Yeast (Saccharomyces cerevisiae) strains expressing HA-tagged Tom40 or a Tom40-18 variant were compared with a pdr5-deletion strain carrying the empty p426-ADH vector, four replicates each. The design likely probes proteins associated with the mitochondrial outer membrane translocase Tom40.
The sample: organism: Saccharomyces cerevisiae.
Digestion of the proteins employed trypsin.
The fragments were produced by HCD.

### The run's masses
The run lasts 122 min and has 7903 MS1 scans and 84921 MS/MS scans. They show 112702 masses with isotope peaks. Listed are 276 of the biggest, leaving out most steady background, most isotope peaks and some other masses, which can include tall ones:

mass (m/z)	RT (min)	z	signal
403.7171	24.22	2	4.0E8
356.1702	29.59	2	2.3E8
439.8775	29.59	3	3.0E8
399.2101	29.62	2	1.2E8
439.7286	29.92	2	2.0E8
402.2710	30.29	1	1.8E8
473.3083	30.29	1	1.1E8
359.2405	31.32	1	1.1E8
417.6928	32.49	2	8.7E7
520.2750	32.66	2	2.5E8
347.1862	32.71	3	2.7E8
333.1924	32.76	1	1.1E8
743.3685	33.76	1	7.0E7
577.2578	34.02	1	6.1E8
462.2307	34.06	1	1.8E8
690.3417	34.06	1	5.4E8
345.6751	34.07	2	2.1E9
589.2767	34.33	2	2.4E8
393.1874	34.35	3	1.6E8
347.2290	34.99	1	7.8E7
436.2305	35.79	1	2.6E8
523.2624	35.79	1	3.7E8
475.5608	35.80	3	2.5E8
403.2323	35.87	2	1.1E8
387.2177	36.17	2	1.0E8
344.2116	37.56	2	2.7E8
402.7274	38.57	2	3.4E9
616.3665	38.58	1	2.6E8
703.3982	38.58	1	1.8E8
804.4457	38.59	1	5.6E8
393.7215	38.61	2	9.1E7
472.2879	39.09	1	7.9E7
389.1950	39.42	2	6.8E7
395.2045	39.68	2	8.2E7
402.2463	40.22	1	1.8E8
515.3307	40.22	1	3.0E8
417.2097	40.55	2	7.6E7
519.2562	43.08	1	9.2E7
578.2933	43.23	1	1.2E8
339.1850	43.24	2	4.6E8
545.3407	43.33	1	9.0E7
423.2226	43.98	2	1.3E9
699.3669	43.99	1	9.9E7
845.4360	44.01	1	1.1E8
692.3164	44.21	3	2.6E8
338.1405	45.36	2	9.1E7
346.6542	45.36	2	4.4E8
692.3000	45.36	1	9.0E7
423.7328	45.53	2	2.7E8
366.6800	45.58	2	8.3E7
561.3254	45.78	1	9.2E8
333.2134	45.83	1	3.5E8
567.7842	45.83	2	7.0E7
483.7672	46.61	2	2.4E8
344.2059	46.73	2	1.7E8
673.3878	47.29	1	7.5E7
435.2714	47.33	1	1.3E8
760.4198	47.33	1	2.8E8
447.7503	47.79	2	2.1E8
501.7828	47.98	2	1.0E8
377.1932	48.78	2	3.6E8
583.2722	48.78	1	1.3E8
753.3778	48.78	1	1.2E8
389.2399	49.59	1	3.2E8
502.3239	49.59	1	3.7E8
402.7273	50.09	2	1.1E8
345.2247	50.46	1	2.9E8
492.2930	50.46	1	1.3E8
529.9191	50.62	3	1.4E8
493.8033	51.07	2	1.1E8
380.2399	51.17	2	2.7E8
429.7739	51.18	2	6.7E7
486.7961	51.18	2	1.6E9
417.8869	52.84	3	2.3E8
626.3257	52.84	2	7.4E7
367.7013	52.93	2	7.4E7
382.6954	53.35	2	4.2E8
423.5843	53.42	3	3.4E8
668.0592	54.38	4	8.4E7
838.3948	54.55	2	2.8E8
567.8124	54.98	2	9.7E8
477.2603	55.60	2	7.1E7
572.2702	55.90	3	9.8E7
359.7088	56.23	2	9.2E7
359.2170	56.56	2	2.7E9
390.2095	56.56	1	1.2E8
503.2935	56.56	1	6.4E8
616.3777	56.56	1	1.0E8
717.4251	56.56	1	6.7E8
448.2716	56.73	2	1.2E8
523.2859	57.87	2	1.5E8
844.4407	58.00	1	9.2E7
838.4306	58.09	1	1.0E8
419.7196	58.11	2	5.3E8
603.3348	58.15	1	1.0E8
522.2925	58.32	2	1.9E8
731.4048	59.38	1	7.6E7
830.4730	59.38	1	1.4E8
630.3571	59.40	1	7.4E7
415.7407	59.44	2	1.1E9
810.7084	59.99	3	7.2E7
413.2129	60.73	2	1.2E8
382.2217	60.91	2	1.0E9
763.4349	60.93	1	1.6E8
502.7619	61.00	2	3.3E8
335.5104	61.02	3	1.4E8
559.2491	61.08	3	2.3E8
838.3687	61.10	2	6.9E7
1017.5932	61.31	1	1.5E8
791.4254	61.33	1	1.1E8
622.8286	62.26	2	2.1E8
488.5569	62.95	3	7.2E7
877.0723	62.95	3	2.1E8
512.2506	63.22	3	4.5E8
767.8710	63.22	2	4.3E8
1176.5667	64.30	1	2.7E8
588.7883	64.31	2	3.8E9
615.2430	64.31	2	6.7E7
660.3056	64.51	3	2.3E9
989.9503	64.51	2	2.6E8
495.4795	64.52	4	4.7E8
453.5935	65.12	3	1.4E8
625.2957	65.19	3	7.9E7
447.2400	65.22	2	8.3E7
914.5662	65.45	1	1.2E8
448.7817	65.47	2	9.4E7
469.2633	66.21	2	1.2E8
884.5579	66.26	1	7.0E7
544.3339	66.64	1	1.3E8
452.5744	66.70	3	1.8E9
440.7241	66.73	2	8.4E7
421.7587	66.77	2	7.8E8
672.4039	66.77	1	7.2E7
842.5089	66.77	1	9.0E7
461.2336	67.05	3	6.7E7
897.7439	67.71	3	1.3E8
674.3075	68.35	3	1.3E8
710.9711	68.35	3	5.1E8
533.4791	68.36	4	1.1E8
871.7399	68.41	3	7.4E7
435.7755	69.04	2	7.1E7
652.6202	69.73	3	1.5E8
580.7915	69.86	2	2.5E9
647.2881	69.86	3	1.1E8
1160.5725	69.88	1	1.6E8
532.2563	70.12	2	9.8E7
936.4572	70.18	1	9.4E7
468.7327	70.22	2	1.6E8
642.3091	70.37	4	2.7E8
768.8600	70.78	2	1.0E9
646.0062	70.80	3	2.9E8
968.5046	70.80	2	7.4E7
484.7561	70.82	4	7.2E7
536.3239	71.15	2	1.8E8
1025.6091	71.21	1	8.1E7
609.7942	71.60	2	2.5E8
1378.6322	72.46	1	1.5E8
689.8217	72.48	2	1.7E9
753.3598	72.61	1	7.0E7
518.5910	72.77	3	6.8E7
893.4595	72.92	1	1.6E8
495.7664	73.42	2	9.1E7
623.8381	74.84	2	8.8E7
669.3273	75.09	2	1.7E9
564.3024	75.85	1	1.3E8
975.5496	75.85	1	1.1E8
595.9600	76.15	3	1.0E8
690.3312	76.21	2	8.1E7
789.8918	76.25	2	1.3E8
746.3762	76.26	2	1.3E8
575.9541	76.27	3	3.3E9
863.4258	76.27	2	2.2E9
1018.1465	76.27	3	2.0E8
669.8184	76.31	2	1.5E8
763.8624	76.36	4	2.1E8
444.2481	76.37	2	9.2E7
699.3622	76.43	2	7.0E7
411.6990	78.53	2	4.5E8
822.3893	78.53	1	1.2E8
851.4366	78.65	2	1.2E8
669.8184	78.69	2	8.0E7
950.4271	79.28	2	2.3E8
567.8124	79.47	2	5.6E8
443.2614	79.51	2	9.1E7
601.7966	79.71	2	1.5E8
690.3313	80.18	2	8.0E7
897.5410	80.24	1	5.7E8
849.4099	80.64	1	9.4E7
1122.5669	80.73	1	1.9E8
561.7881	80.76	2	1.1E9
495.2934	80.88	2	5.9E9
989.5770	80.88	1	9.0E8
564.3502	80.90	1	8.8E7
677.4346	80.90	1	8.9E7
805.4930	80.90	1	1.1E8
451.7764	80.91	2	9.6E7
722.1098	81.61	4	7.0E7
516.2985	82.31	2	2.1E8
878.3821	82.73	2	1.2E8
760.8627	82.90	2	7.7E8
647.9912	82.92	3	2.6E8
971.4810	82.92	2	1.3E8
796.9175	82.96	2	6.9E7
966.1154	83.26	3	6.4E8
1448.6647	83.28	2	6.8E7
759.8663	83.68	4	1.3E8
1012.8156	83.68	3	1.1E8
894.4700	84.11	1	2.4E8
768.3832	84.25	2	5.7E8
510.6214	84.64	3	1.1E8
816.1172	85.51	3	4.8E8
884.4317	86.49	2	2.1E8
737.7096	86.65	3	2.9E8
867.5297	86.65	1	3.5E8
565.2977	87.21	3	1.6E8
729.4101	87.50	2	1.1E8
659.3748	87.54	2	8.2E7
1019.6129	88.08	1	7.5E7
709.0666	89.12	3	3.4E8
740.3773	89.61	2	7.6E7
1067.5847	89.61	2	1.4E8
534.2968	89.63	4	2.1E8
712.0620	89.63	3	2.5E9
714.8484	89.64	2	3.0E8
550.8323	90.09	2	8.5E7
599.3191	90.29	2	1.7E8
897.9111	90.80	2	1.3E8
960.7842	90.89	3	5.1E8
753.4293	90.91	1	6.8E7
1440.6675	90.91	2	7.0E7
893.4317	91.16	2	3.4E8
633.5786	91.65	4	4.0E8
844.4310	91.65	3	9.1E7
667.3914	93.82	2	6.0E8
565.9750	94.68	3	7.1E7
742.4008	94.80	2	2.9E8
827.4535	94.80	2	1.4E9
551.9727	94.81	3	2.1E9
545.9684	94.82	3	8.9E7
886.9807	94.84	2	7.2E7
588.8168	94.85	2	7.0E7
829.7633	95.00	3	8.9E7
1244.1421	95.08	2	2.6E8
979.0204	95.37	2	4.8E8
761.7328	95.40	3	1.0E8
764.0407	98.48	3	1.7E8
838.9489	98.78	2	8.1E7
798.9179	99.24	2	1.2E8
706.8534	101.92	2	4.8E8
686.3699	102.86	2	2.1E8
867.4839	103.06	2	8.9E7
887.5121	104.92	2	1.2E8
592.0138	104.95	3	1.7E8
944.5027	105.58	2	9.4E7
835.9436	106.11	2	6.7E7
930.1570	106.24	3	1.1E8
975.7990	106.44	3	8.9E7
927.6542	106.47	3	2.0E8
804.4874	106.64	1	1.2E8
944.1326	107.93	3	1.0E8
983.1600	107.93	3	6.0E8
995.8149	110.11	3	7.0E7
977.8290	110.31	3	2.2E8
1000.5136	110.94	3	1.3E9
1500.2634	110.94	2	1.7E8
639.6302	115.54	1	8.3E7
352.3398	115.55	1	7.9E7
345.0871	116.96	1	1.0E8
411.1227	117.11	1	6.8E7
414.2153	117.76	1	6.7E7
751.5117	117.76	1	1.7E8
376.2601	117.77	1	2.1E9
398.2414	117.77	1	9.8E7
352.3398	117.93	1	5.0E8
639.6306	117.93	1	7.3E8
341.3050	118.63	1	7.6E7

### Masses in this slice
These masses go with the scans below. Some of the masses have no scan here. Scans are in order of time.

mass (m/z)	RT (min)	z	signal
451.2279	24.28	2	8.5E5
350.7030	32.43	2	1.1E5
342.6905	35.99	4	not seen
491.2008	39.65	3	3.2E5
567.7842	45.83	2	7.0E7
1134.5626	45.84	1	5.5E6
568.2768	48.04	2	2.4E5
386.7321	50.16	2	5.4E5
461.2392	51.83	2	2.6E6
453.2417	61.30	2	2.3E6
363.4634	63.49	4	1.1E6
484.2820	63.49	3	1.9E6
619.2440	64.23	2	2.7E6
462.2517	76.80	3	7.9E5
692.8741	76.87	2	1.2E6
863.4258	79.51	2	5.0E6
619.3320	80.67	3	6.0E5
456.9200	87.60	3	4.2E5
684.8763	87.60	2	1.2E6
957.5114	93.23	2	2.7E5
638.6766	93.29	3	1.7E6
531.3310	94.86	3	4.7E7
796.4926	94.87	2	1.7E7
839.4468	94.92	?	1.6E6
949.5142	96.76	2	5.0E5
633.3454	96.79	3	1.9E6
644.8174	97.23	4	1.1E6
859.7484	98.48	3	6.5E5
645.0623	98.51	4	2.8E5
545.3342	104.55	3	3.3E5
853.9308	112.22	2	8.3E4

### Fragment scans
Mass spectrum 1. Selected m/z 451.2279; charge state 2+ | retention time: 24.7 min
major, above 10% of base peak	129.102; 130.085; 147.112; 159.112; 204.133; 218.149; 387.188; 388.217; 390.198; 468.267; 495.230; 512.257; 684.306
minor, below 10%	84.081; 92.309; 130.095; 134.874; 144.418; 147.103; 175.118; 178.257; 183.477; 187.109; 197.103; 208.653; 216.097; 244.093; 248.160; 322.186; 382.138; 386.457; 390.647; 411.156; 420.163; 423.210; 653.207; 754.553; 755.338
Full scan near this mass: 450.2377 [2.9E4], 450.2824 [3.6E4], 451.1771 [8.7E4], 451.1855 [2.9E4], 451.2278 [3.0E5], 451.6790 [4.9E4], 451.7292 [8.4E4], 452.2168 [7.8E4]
Interpretation: no reliable match

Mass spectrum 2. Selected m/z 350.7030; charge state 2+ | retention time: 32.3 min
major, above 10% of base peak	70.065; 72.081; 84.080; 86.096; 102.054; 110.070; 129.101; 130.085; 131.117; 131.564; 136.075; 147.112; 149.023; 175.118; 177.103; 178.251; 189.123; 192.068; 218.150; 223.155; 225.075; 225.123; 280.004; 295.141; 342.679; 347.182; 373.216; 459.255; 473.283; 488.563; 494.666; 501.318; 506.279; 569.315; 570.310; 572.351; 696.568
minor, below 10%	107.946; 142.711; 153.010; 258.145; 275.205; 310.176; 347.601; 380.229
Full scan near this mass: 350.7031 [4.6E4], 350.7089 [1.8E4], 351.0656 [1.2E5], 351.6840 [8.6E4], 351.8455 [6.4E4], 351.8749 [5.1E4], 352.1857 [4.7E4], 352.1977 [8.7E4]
Interpretation: unknown

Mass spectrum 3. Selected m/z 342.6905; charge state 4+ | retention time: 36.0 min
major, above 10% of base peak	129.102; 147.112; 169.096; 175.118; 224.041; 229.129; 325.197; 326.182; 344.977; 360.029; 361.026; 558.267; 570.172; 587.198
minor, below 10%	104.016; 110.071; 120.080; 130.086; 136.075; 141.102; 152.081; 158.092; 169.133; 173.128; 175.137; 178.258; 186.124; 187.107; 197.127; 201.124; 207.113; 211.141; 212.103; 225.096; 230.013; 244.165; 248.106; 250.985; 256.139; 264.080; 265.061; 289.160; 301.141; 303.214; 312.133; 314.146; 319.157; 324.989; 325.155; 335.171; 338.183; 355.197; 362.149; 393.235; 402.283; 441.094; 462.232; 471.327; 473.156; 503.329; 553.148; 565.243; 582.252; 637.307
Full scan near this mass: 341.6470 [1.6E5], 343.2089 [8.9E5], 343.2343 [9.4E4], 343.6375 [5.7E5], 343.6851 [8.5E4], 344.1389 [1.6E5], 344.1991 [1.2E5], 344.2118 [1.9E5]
Interpretation: VRHEDVETVKR
Posterior probability: 0.99
Fragment annotation:
imm(H)	110.071
b(2)-17^2+	120.080
y(1)-17	158.092
y(1)	175.118
y(2)	303.214
b(5)^2+	319.157
b(3)	393.235
y(3)	402.283
y(4)	503.329
b(5)	637.307

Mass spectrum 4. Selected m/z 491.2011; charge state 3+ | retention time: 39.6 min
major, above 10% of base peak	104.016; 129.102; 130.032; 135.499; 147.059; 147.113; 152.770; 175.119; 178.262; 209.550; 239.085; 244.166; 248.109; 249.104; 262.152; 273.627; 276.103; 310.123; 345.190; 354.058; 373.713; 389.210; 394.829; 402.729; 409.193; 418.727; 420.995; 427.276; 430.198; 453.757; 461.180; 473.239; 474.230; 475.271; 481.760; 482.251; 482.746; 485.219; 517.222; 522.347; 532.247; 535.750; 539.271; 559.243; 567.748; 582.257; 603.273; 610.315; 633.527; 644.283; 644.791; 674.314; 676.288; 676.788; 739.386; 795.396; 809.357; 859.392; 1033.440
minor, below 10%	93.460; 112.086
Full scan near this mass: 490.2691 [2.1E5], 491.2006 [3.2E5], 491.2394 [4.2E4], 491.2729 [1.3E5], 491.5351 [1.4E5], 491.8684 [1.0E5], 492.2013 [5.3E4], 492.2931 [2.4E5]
Interpretation: C[+71.0371]YTC[+71.0371]GQAGHM[+15.9949]SR
Posterior probability: 0.90
Fragment annotation:
imm(R-17)	112.086
a(1)	147.059
y(1)	175.119
y(2)	262.152
y(4)^2+	273.627
a(2)	310.123
y(3)-64	345.190
y(3)	409.193
y(8)^2+	430.198
y(4)-64	482.251
y(9)^2+	517.222
y(10)-64^2+	535.750
y(5)-64	539.271
y(10)-17^2+	559.243
y(10)^2+	567.748
y(5)	603.273
y(6)-64	610.315
y(6)	674.314
y(8)-64	795.396
y(8)	859.392
y(9)	1033.440

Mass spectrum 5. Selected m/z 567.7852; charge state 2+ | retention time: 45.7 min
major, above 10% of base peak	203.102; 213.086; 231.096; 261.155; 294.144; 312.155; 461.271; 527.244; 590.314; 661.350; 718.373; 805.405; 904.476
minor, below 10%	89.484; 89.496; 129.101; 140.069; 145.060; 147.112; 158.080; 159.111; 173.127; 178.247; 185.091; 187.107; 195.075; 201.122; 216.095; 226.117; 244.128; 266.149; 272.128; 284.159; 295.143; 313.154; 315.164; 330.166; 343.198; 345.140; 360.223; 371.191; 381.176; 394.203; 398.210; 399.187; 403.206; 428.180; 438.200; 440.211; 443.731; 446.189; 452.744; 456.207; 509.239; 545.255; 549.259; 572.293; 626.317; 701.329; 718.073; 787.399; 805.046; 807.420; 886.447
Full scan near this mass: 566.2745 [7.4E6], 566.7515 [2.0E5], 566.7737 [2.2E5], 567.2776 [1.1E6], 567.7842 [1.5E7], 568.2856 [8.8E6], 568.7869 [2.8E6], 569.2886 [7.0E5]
Interpretation: ETVSGAETVNK
Posterior probability: 0.99
Fragment annotation:
y(1)-18	129.101
internal-SG	145.060
y(1)	147.112
internal-VS-28	159.111
internal-TV-28	173.127
internal-VS	187.107
internal-TV	201.122
a(2)	203.102
b(2)-18	213.086
b(2)	231.096
y(2)-17	244.128
y(2)	261.155
b(3)-18	312.155
internal-TVN	315.164
b(3)	330.166
y(3)-17	343.198
internal-SGAE	345.140
y(3)	360.223
y(8)-18^2+	394.203
b(4)-18	399.187
y(8)^2+	403.206
y(9)-18^2+	443.731
y(9)^2+	452.744
b(5)-18	456.207
y(4)	461.271
b(6)-18	527.244
b(6)	545.255
y(5)	590.314
y(6)	661.350
y(7)	718.373
y(8)-18	787.399
y(8)	805.405
y(9)	904.476

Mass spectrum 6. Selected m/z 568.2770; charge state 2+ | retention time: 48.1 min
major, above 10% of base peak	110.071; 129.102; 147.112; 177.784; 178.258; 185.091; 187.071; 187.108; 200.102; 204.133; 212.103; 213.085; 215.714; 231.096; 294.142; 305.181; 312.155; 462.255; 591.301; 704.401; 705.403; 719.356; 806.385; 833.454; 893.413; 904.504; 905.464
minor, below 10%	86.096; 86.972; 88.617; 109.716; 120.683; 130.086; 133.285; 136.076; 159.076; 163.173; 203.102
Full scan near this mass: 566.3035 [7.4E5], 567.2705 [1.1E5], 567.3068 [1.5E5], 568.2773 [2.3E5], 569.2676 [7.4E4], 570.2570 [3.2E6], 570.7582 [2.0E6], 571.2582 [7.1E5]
Relative to scan 5, the neutral mass is about 0.98 Da heavier. The peaks in common include scan 5's b(2) and y(1). Shifted by that mass: scan 5's y(4) to 462.255, y(5) to 591.301, y(7) to 719.356, y(8) to 806.385, y(9) to 905.464.
Interpretation: ETVSGAETVN(+0.98)K
Posterior probability: 0.95
Fragment annotation:
y(1)-18	129.102
y(1)-17	130.086
y(1)	147.112
internal-VS	187.108
a(2)	203.102
b(2)-18	213.085
b(2)	231.096
b(3)-18	312.155
y(4)	462.255
y(5)	591.301
y(7)	719.356
y(8)	806.385
y(9)	905.464

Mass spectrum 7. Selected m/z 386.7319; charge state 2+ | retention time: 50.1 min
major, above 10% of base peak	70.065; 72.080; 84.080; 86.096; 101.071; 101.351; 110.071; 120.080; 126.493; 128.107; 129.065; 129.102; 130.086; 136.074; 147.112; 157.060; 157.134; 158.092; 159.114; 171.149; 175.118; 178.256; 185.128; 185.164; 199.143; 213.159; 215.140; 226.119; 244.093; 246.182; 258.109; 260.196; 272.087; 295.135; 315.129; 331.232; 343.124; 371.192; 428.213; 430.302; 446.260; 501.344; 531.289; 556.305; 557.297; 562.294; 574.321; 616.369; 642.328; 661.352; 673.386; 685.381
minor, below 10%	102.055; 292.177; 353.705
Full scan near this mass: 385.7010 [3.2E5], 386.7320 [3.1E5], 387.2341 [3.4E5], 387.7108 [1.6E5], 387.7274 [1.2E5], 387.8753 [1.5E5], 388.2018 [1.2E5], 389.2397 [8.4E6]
Interpretation: VVQDALK
Posterior probability: 0.98
Fragment annotation:
imm(V)	72.080
imm(K-17)	84.080
imm(L/I)	86.096
imm(Q)	101.071
y(1)-18	129.102
y(1)-17	130.086
y(1)	147.112
internal-AL-28	157.134
a(2)	171.149
internal-AL	185.128
b(2)	199.143
internal-QD	244.093
y(2)	260.196
internal-QDA	315.129
y(3)	331.232
internal-QDAL	428.213
y(4)	446.260
y(5)-18	556.305
y(5)-17	557.297
y(5)	574.321
y(6)	673.386

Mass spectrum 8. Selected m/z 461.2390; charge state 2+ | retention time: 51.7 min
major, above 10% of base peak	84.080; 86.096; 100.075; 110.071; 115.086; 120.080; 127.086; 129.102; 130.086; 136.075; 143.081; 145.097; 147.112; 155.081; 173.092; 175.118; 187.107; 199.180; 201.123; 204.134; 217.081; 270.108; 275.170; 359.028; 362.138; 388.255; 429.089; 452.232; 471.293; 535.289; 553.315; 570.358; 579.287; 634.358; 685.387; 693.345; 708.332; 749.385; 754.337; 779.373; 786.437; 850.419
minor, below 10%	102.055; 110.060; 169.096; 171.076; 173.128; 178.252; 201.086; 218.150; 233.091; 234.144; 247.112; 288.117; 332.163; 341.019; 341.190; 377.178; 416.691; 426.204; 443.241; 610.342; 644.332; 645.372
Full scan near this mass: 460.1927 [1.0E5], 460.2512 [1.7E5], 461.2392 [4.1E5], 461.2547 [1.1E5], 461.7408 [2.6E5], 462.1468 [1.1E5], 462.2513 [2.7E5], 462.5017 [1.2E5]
Interpretation: ATDVM(+15.99)LAGK
Posterior probability: 0.95
Fragment annotation:
imm(K-17)	84.080
imm(L/I)	86.096
y(1)-18	129.102
y(1)-17	130.086
a(2)	145.097
y(1)	147.112
b(2)-18	155.081
b(2)	173.092
y(2)-17	187.107
y(2)	204.134
internal-TD	217.081
internal-VM(+15.99)	247.112
b(3)-18	270.108
y(3)	275.170
b(3)	288.117
internal-M(+15.99)LA	332.163
internal-DVM(+15.99)	362.138
y(4)	388.255
p-18^2+	452.232
y(5)-64	471.293
y(5)	535.289
y(6)-64	570.358
y(6)	634.358
y(7)-64	685.387
y(7)	749.385
y(8)-64	786.437

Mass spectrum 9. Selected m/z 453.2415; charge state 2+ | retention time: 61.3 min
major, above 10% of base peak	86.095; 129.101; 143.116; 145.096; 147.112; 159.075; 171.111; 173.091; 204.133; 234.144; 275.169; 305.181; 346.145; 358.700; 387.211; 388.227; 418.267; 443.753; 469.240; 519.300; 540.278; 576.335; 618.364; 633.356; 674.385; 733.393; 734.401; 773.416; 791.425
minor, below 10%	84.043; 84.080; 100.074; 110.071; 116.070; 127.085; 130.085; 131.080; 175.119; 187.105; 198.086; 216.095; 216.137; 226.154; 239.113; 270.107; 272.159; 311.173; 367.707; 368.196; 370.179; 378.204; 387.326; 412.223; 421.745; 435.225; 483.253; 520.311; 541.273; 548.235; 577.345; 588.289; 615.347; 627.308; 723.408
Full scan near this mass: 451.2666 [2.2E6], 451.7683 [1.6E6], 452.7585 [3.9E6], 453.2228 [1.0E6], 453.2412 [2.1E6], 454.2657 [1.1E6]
Relative to scan 8, this peptide measures about 16.00 Da lighter. Shared peaks include scan 8's b(2), y(1), y(2) and y(3). Moved by the same mass: that scan's y(5) to 519.300, y(6) to 618.364, y(7) to 733.393.
Interpretation: ATDVMLAGK
Posterior probability: 0.95
Fragment annotation:
imm(K-17)	84.080
imm(L/I)	86.095
y(1)-18	129.101
y(1)-17	130.085
a(2)	145.096
y(1)	147.112
b(2)	173.091
y(2)-17	187.105
y(2)	204.133
b(3)-18	270.107
y(3)	275.169
internal-DVM	346.145
y(5)	519.300
y(6)	618.364
y(7)	733.393

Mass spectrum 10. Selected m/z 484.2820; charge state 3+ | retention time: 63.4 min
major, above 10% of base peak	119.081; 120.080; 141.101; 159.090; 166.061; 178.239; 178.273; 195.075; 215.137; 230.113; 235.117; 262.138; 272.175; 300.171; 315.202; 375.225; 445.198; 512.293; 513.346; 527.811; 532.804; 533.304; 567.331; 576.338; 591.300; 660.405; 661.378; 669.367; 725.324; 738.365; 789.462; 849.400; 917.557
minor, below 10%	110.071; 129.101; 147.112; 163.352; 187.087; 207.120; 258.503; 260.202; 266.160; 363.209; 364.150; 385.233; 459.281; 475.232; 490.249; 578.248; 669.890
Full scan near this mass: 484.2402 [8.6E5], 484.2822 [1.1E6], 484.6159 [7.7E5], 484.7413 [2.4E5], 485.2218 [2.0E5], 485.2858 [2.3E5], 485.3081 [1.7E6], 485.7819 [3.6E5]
Interpretation: IWPHKEFPLRK
Posterior probability: 0.99
Fragment annotation:
imm(H)	110.071
imm(F)	120.080
y(1)-18	129.101
y(1)	147.112
imm(W)	159.090
a(2)	272.175
b(2)	300.171
y(7)^2+	459.281
y(4)	513.346
y(8)^2+	527.811
y(9)-18^2+	567.331
y(9)^2+	576.338
y(10)^2+	669.367
y(6)	789.462
y(7)	917.557
Apparently also in the isolation window: TQFTDIDK/2 at m/z 484.24, with b(2) 230.113, y(2) 262.138, y(3) 375.225, y(4) 490.249, y(5) 591.300, y(6) 738.365

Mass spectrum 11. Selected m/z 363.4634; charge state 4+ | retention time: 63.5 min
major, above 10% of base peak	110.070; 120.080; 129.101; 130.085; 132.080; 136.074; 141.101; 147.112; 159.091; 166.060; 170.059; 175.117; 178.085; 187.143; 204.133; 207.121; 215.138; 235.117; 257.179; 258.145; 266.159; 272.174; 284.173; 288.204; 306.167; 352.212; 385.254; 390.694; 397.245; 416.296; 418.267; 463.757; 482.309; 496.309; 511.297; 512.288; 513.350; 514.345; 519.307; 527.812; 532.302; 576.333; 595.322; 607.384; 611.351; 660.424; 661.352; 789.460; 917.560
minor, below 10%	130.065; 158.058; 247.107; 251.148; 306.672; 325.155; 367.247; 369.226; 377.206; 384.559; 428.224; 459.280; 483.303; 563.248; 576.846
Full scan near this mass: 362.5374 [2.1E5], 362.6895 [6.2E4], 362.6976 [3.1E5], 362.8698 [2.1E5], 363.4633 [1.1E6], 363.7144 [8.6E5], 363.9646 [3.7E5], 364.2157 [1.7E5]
The same neutral mass as scan 10, in a different charge state and at about the same time. Shared peaks include that scan's y(1), y(4), y(6), y(7), y(7)^2+, y(8)^2+ and y(9)^2+.
Interpretation: IWPHKEFPLRK
Posterior probability: 0.99
Fragment annotation:
imm(H)	110.070
imm(F)	120.080
y(1)-18	129.101
y(1)-17	130.085
y(1)	147.112
imm(W)	159.091
internal-PH	235.117
y(4)^2+	257.179
internal-KE	258.145
internal-HK	266.159
a(2)	272.174
y(8)^3+	352.212
internal-PLR	367.247
a(3)	369.226
y(9)^3+	384.559
y(3)	416.296
y(7)^2+	459.280
y(4)	513.350
y(8)-17^2+	519.307
y(8)^2+	527.812
y(9)^2+	576.333
y(5)	660.424
y(6)	789.460
y(7)	917.560

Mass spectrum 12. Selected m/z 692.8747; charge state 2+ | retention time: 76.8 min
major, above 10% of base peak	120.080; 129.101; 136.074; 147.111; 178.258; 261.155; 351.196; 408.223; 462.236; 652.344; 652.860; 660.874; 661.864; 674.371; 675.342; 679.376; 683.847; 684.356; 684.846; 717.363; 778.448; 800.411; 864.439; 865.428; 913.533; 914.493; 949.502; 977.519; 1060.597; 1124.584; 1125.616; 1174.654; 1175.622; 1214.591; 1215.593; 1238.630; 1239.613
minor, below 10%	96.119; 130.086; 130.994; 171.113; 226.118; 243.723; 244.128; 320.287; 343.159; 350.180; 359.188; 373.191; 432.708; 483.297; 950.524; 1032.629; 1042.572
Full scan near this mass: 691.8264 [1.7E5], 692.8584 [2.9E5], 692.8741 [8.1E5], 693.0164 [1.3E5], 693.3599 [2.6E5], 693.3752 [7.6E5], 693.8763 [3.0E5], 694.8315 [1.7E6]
Interpretation: RVINSM(+15.99)FIFNK
Posterior probability: 0.99
Fragment annotation:
imm(F)	120.080
y(1)-18	129.101
y(1)-17	130.086
y(1)	147.111
y(2)-17	244.128
y(2)	261.155
b(6)-18^2+	350.180
b(6)^2+	359.188
y(3)	408.223
b(4)	483.297
p-64^2+	660.874
p-17^2+	684.356
b(6)	717.363
b(7)	864.439
b(8)	977.519
b(9)	1124.584
b(10)	1238.630

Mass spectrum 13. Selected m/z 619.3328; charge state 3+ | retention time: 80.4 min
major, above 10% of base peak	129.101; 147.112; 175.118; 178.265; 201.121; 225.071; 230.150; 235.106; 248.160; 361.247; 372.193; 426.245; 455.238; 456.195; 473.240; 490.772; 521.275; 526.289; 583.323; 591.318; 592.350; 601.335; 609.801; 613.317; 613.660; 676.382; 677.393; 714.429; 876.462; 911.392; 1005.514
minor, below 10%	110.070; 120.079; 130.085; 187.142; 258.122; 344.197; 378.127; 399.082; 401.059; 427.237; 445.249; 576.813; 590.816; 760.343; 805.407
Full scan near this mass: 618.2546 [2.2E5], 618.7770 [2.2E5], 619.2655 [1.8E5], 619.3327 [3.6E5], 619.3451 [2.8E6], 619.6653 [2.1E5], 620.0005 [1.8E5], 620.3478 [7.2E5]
Interpretation: RPFLSLHEAEPVTGFR
Posterior probability: 0.99
Fragment annotation:
imm(H)	110.070
imm(F)	120.079
y(1)	175.118
b(3)^2+	201.121
b(7)^2+	426.245
internal-PFLS	445.249
b(8)^2+	490.772
b(9)^2+	526.289
b(10)^2+	590.816
b(5)	601.335
p-18^3+	613.317
p-17^3+	613.660
y(6)	676.382
b(6)	714.429
y(7)	805.407
y(8)	876.462
y(9)	1005.514

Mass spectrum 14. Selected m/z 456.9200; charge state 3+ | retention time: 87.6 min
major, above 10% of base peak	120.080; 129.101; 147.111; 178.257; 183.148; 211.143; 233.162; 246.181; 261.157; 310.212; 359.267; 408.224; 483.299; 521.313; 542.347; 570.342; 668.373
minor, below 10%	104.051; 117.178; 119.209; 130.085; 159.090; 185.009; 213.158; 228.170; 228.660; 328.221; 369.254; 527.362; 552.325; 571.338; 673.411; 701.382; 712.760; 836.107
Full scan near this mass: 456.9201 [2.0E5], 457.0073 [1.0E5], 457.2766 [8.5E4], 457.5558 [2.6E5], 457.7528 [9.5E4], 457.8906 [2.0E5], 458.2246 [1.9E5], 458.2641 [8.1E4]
Against scan 12, the neutral mass is about 16.00 Da lighter. Shared peaks include scan 12's b(4), y(1), y(2) and y(3). Moved by the same mass: that scan's b(6) to 701.382.
Interpretation: RVINSMFIFNK
Posterior probability: 0.99
Fragment annotation:
imm(M)	104.051
b(2)-17^2+	120.080
y(1)-18	129.101
y(1)-17	130.085
y(1)	147.111
y(2)	261.157
b(3)	369.254
y(3)	408.224
b(4)	483.299
y(4)	521.313
b(5)-18	552.325
b(5)	570.342
y(5)	668.373
b(6)	701.382

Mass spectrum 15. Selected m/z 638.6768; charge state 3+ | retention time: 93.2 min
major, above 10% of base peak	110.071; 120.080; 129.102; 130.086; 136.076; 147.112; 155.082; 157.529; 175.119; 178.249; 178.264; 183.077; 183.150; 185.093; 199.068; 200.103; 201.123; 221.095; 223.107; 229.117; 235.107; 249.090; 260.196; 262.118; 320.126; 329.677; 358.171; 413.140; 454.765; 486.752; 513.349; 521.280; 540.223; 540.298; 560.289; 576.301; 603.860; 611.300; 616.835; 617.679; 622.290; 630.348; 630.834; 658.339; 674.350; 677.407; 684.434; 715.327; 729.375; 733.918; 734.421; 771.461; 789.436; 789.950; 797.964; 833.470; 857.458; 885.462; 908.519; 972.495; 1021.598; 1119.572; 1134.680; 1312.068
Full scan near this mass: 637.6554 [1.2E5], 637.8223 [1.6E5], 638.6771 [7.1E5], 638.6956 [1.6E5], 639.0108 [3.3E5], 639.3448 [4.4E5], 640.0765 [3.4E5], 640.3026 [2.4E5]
Interpretation: M(+15.99)TAQNFAIIHSPIDVLK
Posterior probability: 0.99
Fragment annotation:
imm(H)	110.071
imm(F)	120.080
y(1)-18	129.102
y(1)-17	130.086
y(1)	147.112
b(2)-64	185.093
a(2)	221.095
b(2)	249.090
y(2)	260.196
b(3)	320.126
y(8)^2+	454.765
y(6)	684.434
y(13)^2+	733.918
y(13)^2+ 13C	734.421
y(7)	771.461
y(14)-17^2+	789.436
y(14)^2+	797.964
y(15)^2+	833.470
y(8)	908.519
y(9)	1021.598
y(10)	1134.680

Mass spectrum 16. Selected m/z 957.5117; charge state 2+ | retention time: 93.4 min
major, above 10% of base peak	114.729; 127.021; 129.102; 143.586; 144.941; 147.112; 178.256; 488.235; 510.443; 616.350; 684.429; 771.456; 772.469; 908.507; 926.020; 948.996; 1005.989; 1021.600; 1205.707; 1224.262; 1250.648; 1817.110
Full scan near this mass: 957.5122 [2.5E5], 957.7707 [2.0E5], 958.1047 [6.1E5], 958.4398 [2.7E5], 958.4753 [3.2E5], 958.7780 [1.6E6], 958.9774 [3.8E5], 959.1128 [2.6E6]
The same neutral mass as scan 15, at another charge and at about the same time. The peaks in common include scan 15's y(1), y(6), y(7), y(8) and y(9).
Interpretation: M(+15.99)TAQNFAIIHSPIDVLK
Posterior probability: 0.90
Fragment annotation:
y(1)-18	129.102
y(1)	147.112
y(6)	684.429
y(7)	771.456
y(8)	908.507
p-17^2+	948.996
y(9)	1021.600
y(11)	1205.707

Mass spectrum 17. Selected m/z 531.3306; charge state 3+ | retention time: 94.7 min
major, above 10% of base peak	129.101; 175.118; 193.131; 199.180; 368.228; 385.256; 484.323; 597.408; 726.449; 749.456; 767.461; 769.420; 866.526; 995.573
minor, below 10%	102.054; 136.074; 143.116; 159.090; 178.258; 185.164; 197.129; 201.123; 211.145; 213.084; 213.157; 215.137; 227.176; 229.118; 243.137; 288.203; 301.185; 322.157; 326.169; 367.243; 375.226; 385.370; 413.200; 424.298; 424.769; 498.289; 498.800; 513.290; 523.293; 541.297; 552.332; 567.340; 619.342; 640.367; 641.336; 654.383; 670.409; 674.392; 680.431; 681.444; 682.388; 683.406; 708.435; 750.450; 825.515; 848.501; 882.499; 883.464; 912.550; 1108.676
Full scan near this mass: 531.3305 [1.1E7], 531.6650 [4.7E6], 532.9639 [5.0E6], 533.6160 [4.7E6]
Interpretation: LLKPDLSVELVPLR
Posterior probability: 0.99
Fragment annotation:
imm(E)	102.054
y(1)	175.118
internal-LV-28	185.164
y(3)^2+	193.131
internal-VP	197.129
a(2)	199.180
internal-LS	201.123
internal-PL	211.145
internal-PD	213.084
internal-LV	213.157
b(2)	227.176
internal-DL	229.118
y(2)	288.203
internal-PDL	326.169
y(3)-18	367.243
y(3)-17	368.228
b(7)-18^2+	375.226
y(3)	385.256
internal-PDLS	413.200
b(8)-18^2+	424.769
y(4)	484.323
b(9)^2+	498.289
b(5)	567.340
y(5)	597.408
y(12)-18^2+	674.392
b(6)	680.431
y(12)^2+	683.406
y(6)-18	708.435
y(6)	726.449
b(7)-18	749.456
b(7)-17	750.450
b(7)	767.461
y(7)	825.515
b(8)	866.526
y(8)	912.550
b(9)	995.573
b(10)	1108.676

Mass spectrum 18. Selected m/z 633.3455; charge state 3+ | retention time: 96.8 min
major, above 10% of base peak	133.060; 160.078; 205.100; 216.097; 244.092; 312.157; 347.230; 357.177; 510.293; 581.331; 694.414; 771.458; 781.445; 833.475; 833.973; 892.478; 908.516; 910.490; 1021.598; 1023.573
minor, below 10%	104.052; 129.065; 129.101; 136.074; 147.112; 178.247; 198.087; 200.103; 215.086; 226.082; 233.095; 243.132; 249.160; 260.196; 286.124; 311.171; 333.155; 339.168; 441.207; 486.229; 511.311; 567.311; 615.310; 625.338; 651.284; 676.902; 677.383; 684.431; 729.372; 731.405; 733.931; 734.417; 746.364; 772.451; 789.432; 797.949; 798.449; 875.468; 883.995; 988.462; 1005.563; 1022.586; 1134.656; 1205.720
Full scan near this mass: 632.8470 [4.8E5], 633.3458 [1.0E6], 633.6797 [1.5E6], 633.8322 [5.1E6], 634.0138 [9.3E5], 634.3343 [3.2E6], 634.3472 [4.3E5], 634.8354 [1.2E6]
Against scan 15, this peptide measures about 15.99 Da lighter. The peaks in common include scan 15's y(2), y(6), y(7), y(8), y(9), y(13)^2+, y(14)^2+ and y(15)^2+. Moved by the same mass: scan 15's b(2) to 233.095.
Interpretation: MTAQNFAIIHSPIDVLK
Posterior probability: 0.99
Fragment annotation:
imm(M)	104.052
y(1)-18	129.101
y(1)	147.112
a(2)	205.100
b(2)-18	215.086
b(2)	233.095
y(2)	260.196
b(3)-18	286.124
y(9)^2+	511.311
y(12)^2+	676.902
y(6)	684.431
y(13)^2+	733.931
y(7)	771.458
y(14)-17^2+	789.432
y(14)^2+	797.949
y(14)^2+ 13C	798.449
y(15)^2+	833.475
y(15)^2+ 13C	833.973
y(16)-17^2+	875.468
y(16)^2+	883.995
y(8)	908.516
y(9)	1021.598
y(11)	1205.720

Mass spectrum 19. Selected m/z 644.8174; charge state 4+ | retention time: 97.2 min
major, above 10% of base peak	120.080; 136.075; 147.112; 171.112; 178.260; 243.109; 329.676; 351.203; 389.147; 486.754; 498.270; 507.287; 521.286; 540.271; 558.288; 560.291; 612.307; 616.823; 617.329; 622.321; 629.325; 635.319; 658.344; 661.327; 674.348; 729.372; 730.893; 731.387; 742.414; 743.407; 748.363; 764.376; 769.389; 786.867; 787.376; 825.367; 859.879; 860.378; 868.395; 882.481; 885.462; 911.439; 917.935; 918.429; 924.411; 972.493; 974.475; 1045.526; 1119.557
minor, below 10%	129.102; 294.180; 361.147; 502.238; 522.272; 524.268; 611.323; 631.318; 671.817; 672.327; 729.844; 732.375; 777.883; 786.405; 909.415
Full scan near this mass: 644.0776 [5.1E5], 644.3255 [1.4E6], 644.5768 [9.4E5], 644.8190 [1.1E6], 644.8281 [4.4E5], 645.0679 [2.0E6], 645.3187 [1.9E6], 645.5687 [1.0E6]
Interpretation: DKLNSAIVYDRDFQYSYFGFK
Posterior probability: 0.99
Fragment annotation:
imm(F)	120.080
y(1)-18	129.102
imm(Y)	136.075
y(1)	147.112
y(2)	294.180
y(3)	351.203
y(4)	498.270
b(5)-18	540.271
b(5)	558.288
b(10)^2+	560.291
b(6)-18	611.323
b(6)-17	612.307
b(6)	629.325
y(5)	661.327
b(7)	742.414
y(6)	748.363
b(13)^2+	769.389
y(12)^2+	786.867
y(13)-17^2+	859.879
y(13)-17^2+ 13C	860.378
y(13)^2+	868.395
y(14)-17^2+	909.415
y(7)	911.439
y(14)^2+	917.935
y(14)^2+ 13C	918.429
y(15)^2+	974.475
b(10)	1119.557

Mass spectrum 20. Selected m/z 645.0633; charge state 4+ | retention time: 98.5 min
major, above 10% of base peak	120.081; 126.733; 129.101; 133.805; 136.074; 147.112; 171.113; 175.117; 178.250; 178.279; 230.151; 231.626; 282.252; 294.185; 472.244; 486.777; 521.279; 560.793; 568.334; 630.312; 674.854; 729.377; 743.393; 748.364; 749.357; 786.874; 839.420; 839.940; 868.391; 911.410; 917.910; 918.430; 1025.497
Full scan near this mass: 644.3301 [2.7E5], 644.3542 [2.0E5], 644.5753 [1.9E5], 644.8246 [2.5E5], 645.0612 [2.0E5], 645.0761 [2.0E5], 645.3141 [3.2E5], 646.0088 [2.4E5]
Relative to scan 19, the neutral mass is about 0.98 Da heavier. Shared peaks include scan 19's y(1), y(2), y(6), y(12)^2+ and y(13)^2+. Shifted by that mass: that scan's b(6) to 630.312, b(7) to 743.393.
Interpretation: DKLN(+0.98)SAIVYDRDFQYSYFGFK
Posterior probability: 0.85
Fragment annotation:
imm(F)	120.081
y(1)-18	129.101
imm(Y)	136.074
y(1)	147.112
y(2)	294.185
b(4)	472.244
b(6)	630.312
b(7)	743.393
y(6)	748.364
y(12)^2+	786.874
y(13)^2+	868.391
y(14)^2+	917.910

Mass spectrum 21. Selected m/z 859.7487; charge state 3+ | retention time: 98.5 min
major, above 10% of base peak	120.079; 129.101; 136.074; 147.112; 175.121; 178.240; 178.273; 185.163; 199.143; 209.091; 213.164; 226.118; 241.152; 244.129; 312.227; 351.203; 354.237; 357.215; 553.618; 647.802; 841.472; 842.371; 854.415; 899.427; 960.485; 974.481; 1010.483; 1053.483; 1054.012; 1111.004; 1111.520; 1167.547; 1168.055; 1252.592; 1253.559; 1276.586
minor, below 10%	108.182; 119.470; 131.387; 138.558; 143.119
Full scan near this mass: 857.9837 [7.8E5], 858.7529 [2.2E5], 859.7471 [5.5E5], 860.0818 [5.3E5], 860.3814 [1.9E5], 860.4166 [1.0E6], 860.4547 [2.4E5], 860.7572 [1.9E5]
Interpretation: DKLNSAIVYDRDFQ(+0.98)YSYFGFK
Posterior probability: 0.65
Not ruled out: DKLN(+0.98)SAIVYDRDFQYSYFGFK - 0.15
Same sequence; the site is what is uncertain.
Fragment annotation, taking the likeliest candidate:
imm(F)	120.079
y(1)-18	129.101
imm(Y)	136.074
y(1)	147.112
b(2)-18	226.118
b(2)	244.129
y(3)	351.203
b(3)	357.215
b(8)	841.472
y(16)^2+	1010.483
y(17)^2+	1054.012
y(18)^2+	1111.004
y(19)^2+	1167.547
y(19)^2+ 13C	1168.055

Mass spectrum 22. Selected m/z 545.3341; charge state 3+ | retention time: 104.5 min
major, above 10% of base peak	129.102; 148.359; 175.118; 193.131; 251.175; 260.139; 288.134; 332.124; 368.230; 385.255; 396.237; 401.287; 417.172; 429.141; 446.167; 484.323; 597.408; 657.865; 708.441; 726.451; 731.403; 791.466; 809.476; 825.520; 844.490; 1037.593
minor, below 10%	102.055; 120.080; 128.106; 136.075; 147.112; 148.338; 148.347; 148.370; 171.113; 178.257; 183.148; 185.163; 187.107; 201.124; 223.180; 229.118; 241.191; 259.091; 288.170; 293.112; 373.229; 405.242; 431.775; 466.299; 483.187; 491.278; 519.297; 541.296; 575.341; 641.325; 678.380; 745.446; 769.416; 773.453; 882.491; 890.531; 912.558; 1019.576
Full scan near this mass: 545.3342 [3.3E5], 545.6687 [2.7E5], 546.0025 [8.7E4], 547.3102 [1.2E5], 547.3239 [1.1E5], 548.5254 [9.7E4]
Relative to scan 17, the neutral mass is about 42.01 Da heavier. The peaks in common include scan 17's y(1), y(3), y(3)^2+, y(4), y(5), y(6), y(7) and y(8). Moved by the same mass, divided by the ion's charge: that scan's b(7) to 809.476, b(9) to 1037.593, b(9)^2+ to 519.297.
Interpretation: (+42.01)-LLKPDLSVELVPLR
Posterior probability: 0.65
Fragment annotation:
imm(E)	102.055
a(1)	128.106
y(1)	175.118
internal-SV	187.107
y(3)^2+	193.131
internal-LS	201.124
internal-DL	229.118
a(2)	241.191
b(2)-18	251.175
y(3)-17	368.230
y(3)	385.255
b(7)-18^2+	396.237
b(7)^2+	405.242
y(4)	484.323
b(9)^2+	519.297
y(5)	597.408
y(6)-18	708.441
y(6)	726.451
b(7)-18	791.466
b(7)	809.476
y(7)	825.520
b(8)-18	890.531
y(8)	912.558
b(9)-18	1019.576
b(9)	1037.593

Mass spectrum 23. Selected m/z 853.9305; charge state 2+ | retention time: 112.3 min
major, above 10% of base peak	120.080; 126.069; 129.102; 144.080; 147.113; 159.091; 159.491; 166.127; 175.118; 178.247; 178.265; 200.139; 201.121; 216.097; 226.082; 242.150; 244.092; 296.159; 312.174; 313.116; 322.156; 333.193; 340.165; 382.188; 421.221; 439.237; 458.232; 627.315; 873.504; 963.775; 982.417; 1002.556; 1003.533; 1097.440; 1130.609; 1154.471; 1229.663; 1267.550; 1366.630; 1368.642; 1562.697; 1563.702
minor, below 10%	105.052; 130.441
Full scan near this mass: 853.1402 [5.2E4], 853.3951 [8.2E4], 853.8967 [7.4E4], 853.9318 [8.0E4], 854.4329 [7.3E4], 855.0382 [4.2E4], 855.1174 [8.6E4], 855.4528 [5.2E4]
Interpretation: NESFVQEWIQLWK
Posterior probability: 0.99
Fragment annotation:
imm(F)	120.080
y(1)-18	129.102
y(1)	147.113
imm(W)	159.091
a(2)	216.097
b(2)-18	226.082
b(2)	244.092
b(3)-18	313.116
y(2)	333.193
y(6)	873.504
y(7)	1002.556
y(8)	1130.609
y(9)	1229.663

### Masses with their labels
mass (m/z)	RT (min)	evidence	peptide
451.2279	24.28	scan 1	unlabelled
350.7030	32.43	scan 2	unlabelled
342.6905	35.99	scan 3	VRHEDVETVKR
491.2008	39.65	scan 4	C[+71.0371]YTC[+71.0371]GQAGHM[+15.9949]SR
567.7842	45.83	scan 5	ETVSGAETVNK
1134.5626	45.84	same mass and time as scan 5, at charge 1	ETVSGAETVNK
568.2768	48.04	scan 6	ETVSGAETVN(+0.98)K
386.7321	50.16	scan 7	VVQDALK
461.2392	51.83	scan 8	ATDVM(+15.99)LAGK
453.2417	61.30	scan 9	ATDVMLAGK
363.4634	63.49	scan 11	IWPHKEFPLRK
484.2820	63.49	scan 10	IWPHKEFPLRK
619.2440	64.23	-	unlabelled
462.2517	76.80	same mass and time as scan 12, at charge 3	RVINSM(+15.99)FIFNK
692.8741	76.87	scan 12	RVINSM(+15.99)FIFNK
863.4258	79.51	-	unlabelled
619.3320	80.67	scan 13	RPFLSLHEAEPVTGFR
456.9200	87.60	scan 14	RVINSMFIFNK
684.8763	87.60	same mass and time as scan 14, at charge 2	RVINSMFIFNK
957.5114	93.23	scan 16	M(+15.99)TAQNFAIIHSPIDVLK
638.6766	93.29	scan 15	M(+15.99)TAQNFAIIHSPIDVLK
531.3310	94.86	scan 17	LLKPDLSVELVPLR
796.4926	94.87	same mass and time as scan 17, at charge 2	LLKPDLSVELVPLR
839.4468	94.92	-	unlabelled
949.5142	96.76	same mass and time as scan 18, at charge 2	MTAQNFAIIHSPIDVLK
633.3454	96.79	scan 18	MTAQNFAIIHSPIDVLK
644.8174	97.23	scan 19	DKLNSAIVYDRDFQYSYFGFK
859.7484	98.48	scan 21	DKLNSAIVYDRDFQ(+0.98)YSYFGFK (uncertain)
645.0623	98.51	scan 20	DKLN(+0.98)SAIVYDRDFQYSYFGFK
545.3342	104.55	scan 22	(+42.01)-LLKPDLSVELVPLR (uncertain)
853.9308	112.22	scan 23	NESFVQEWIQLWK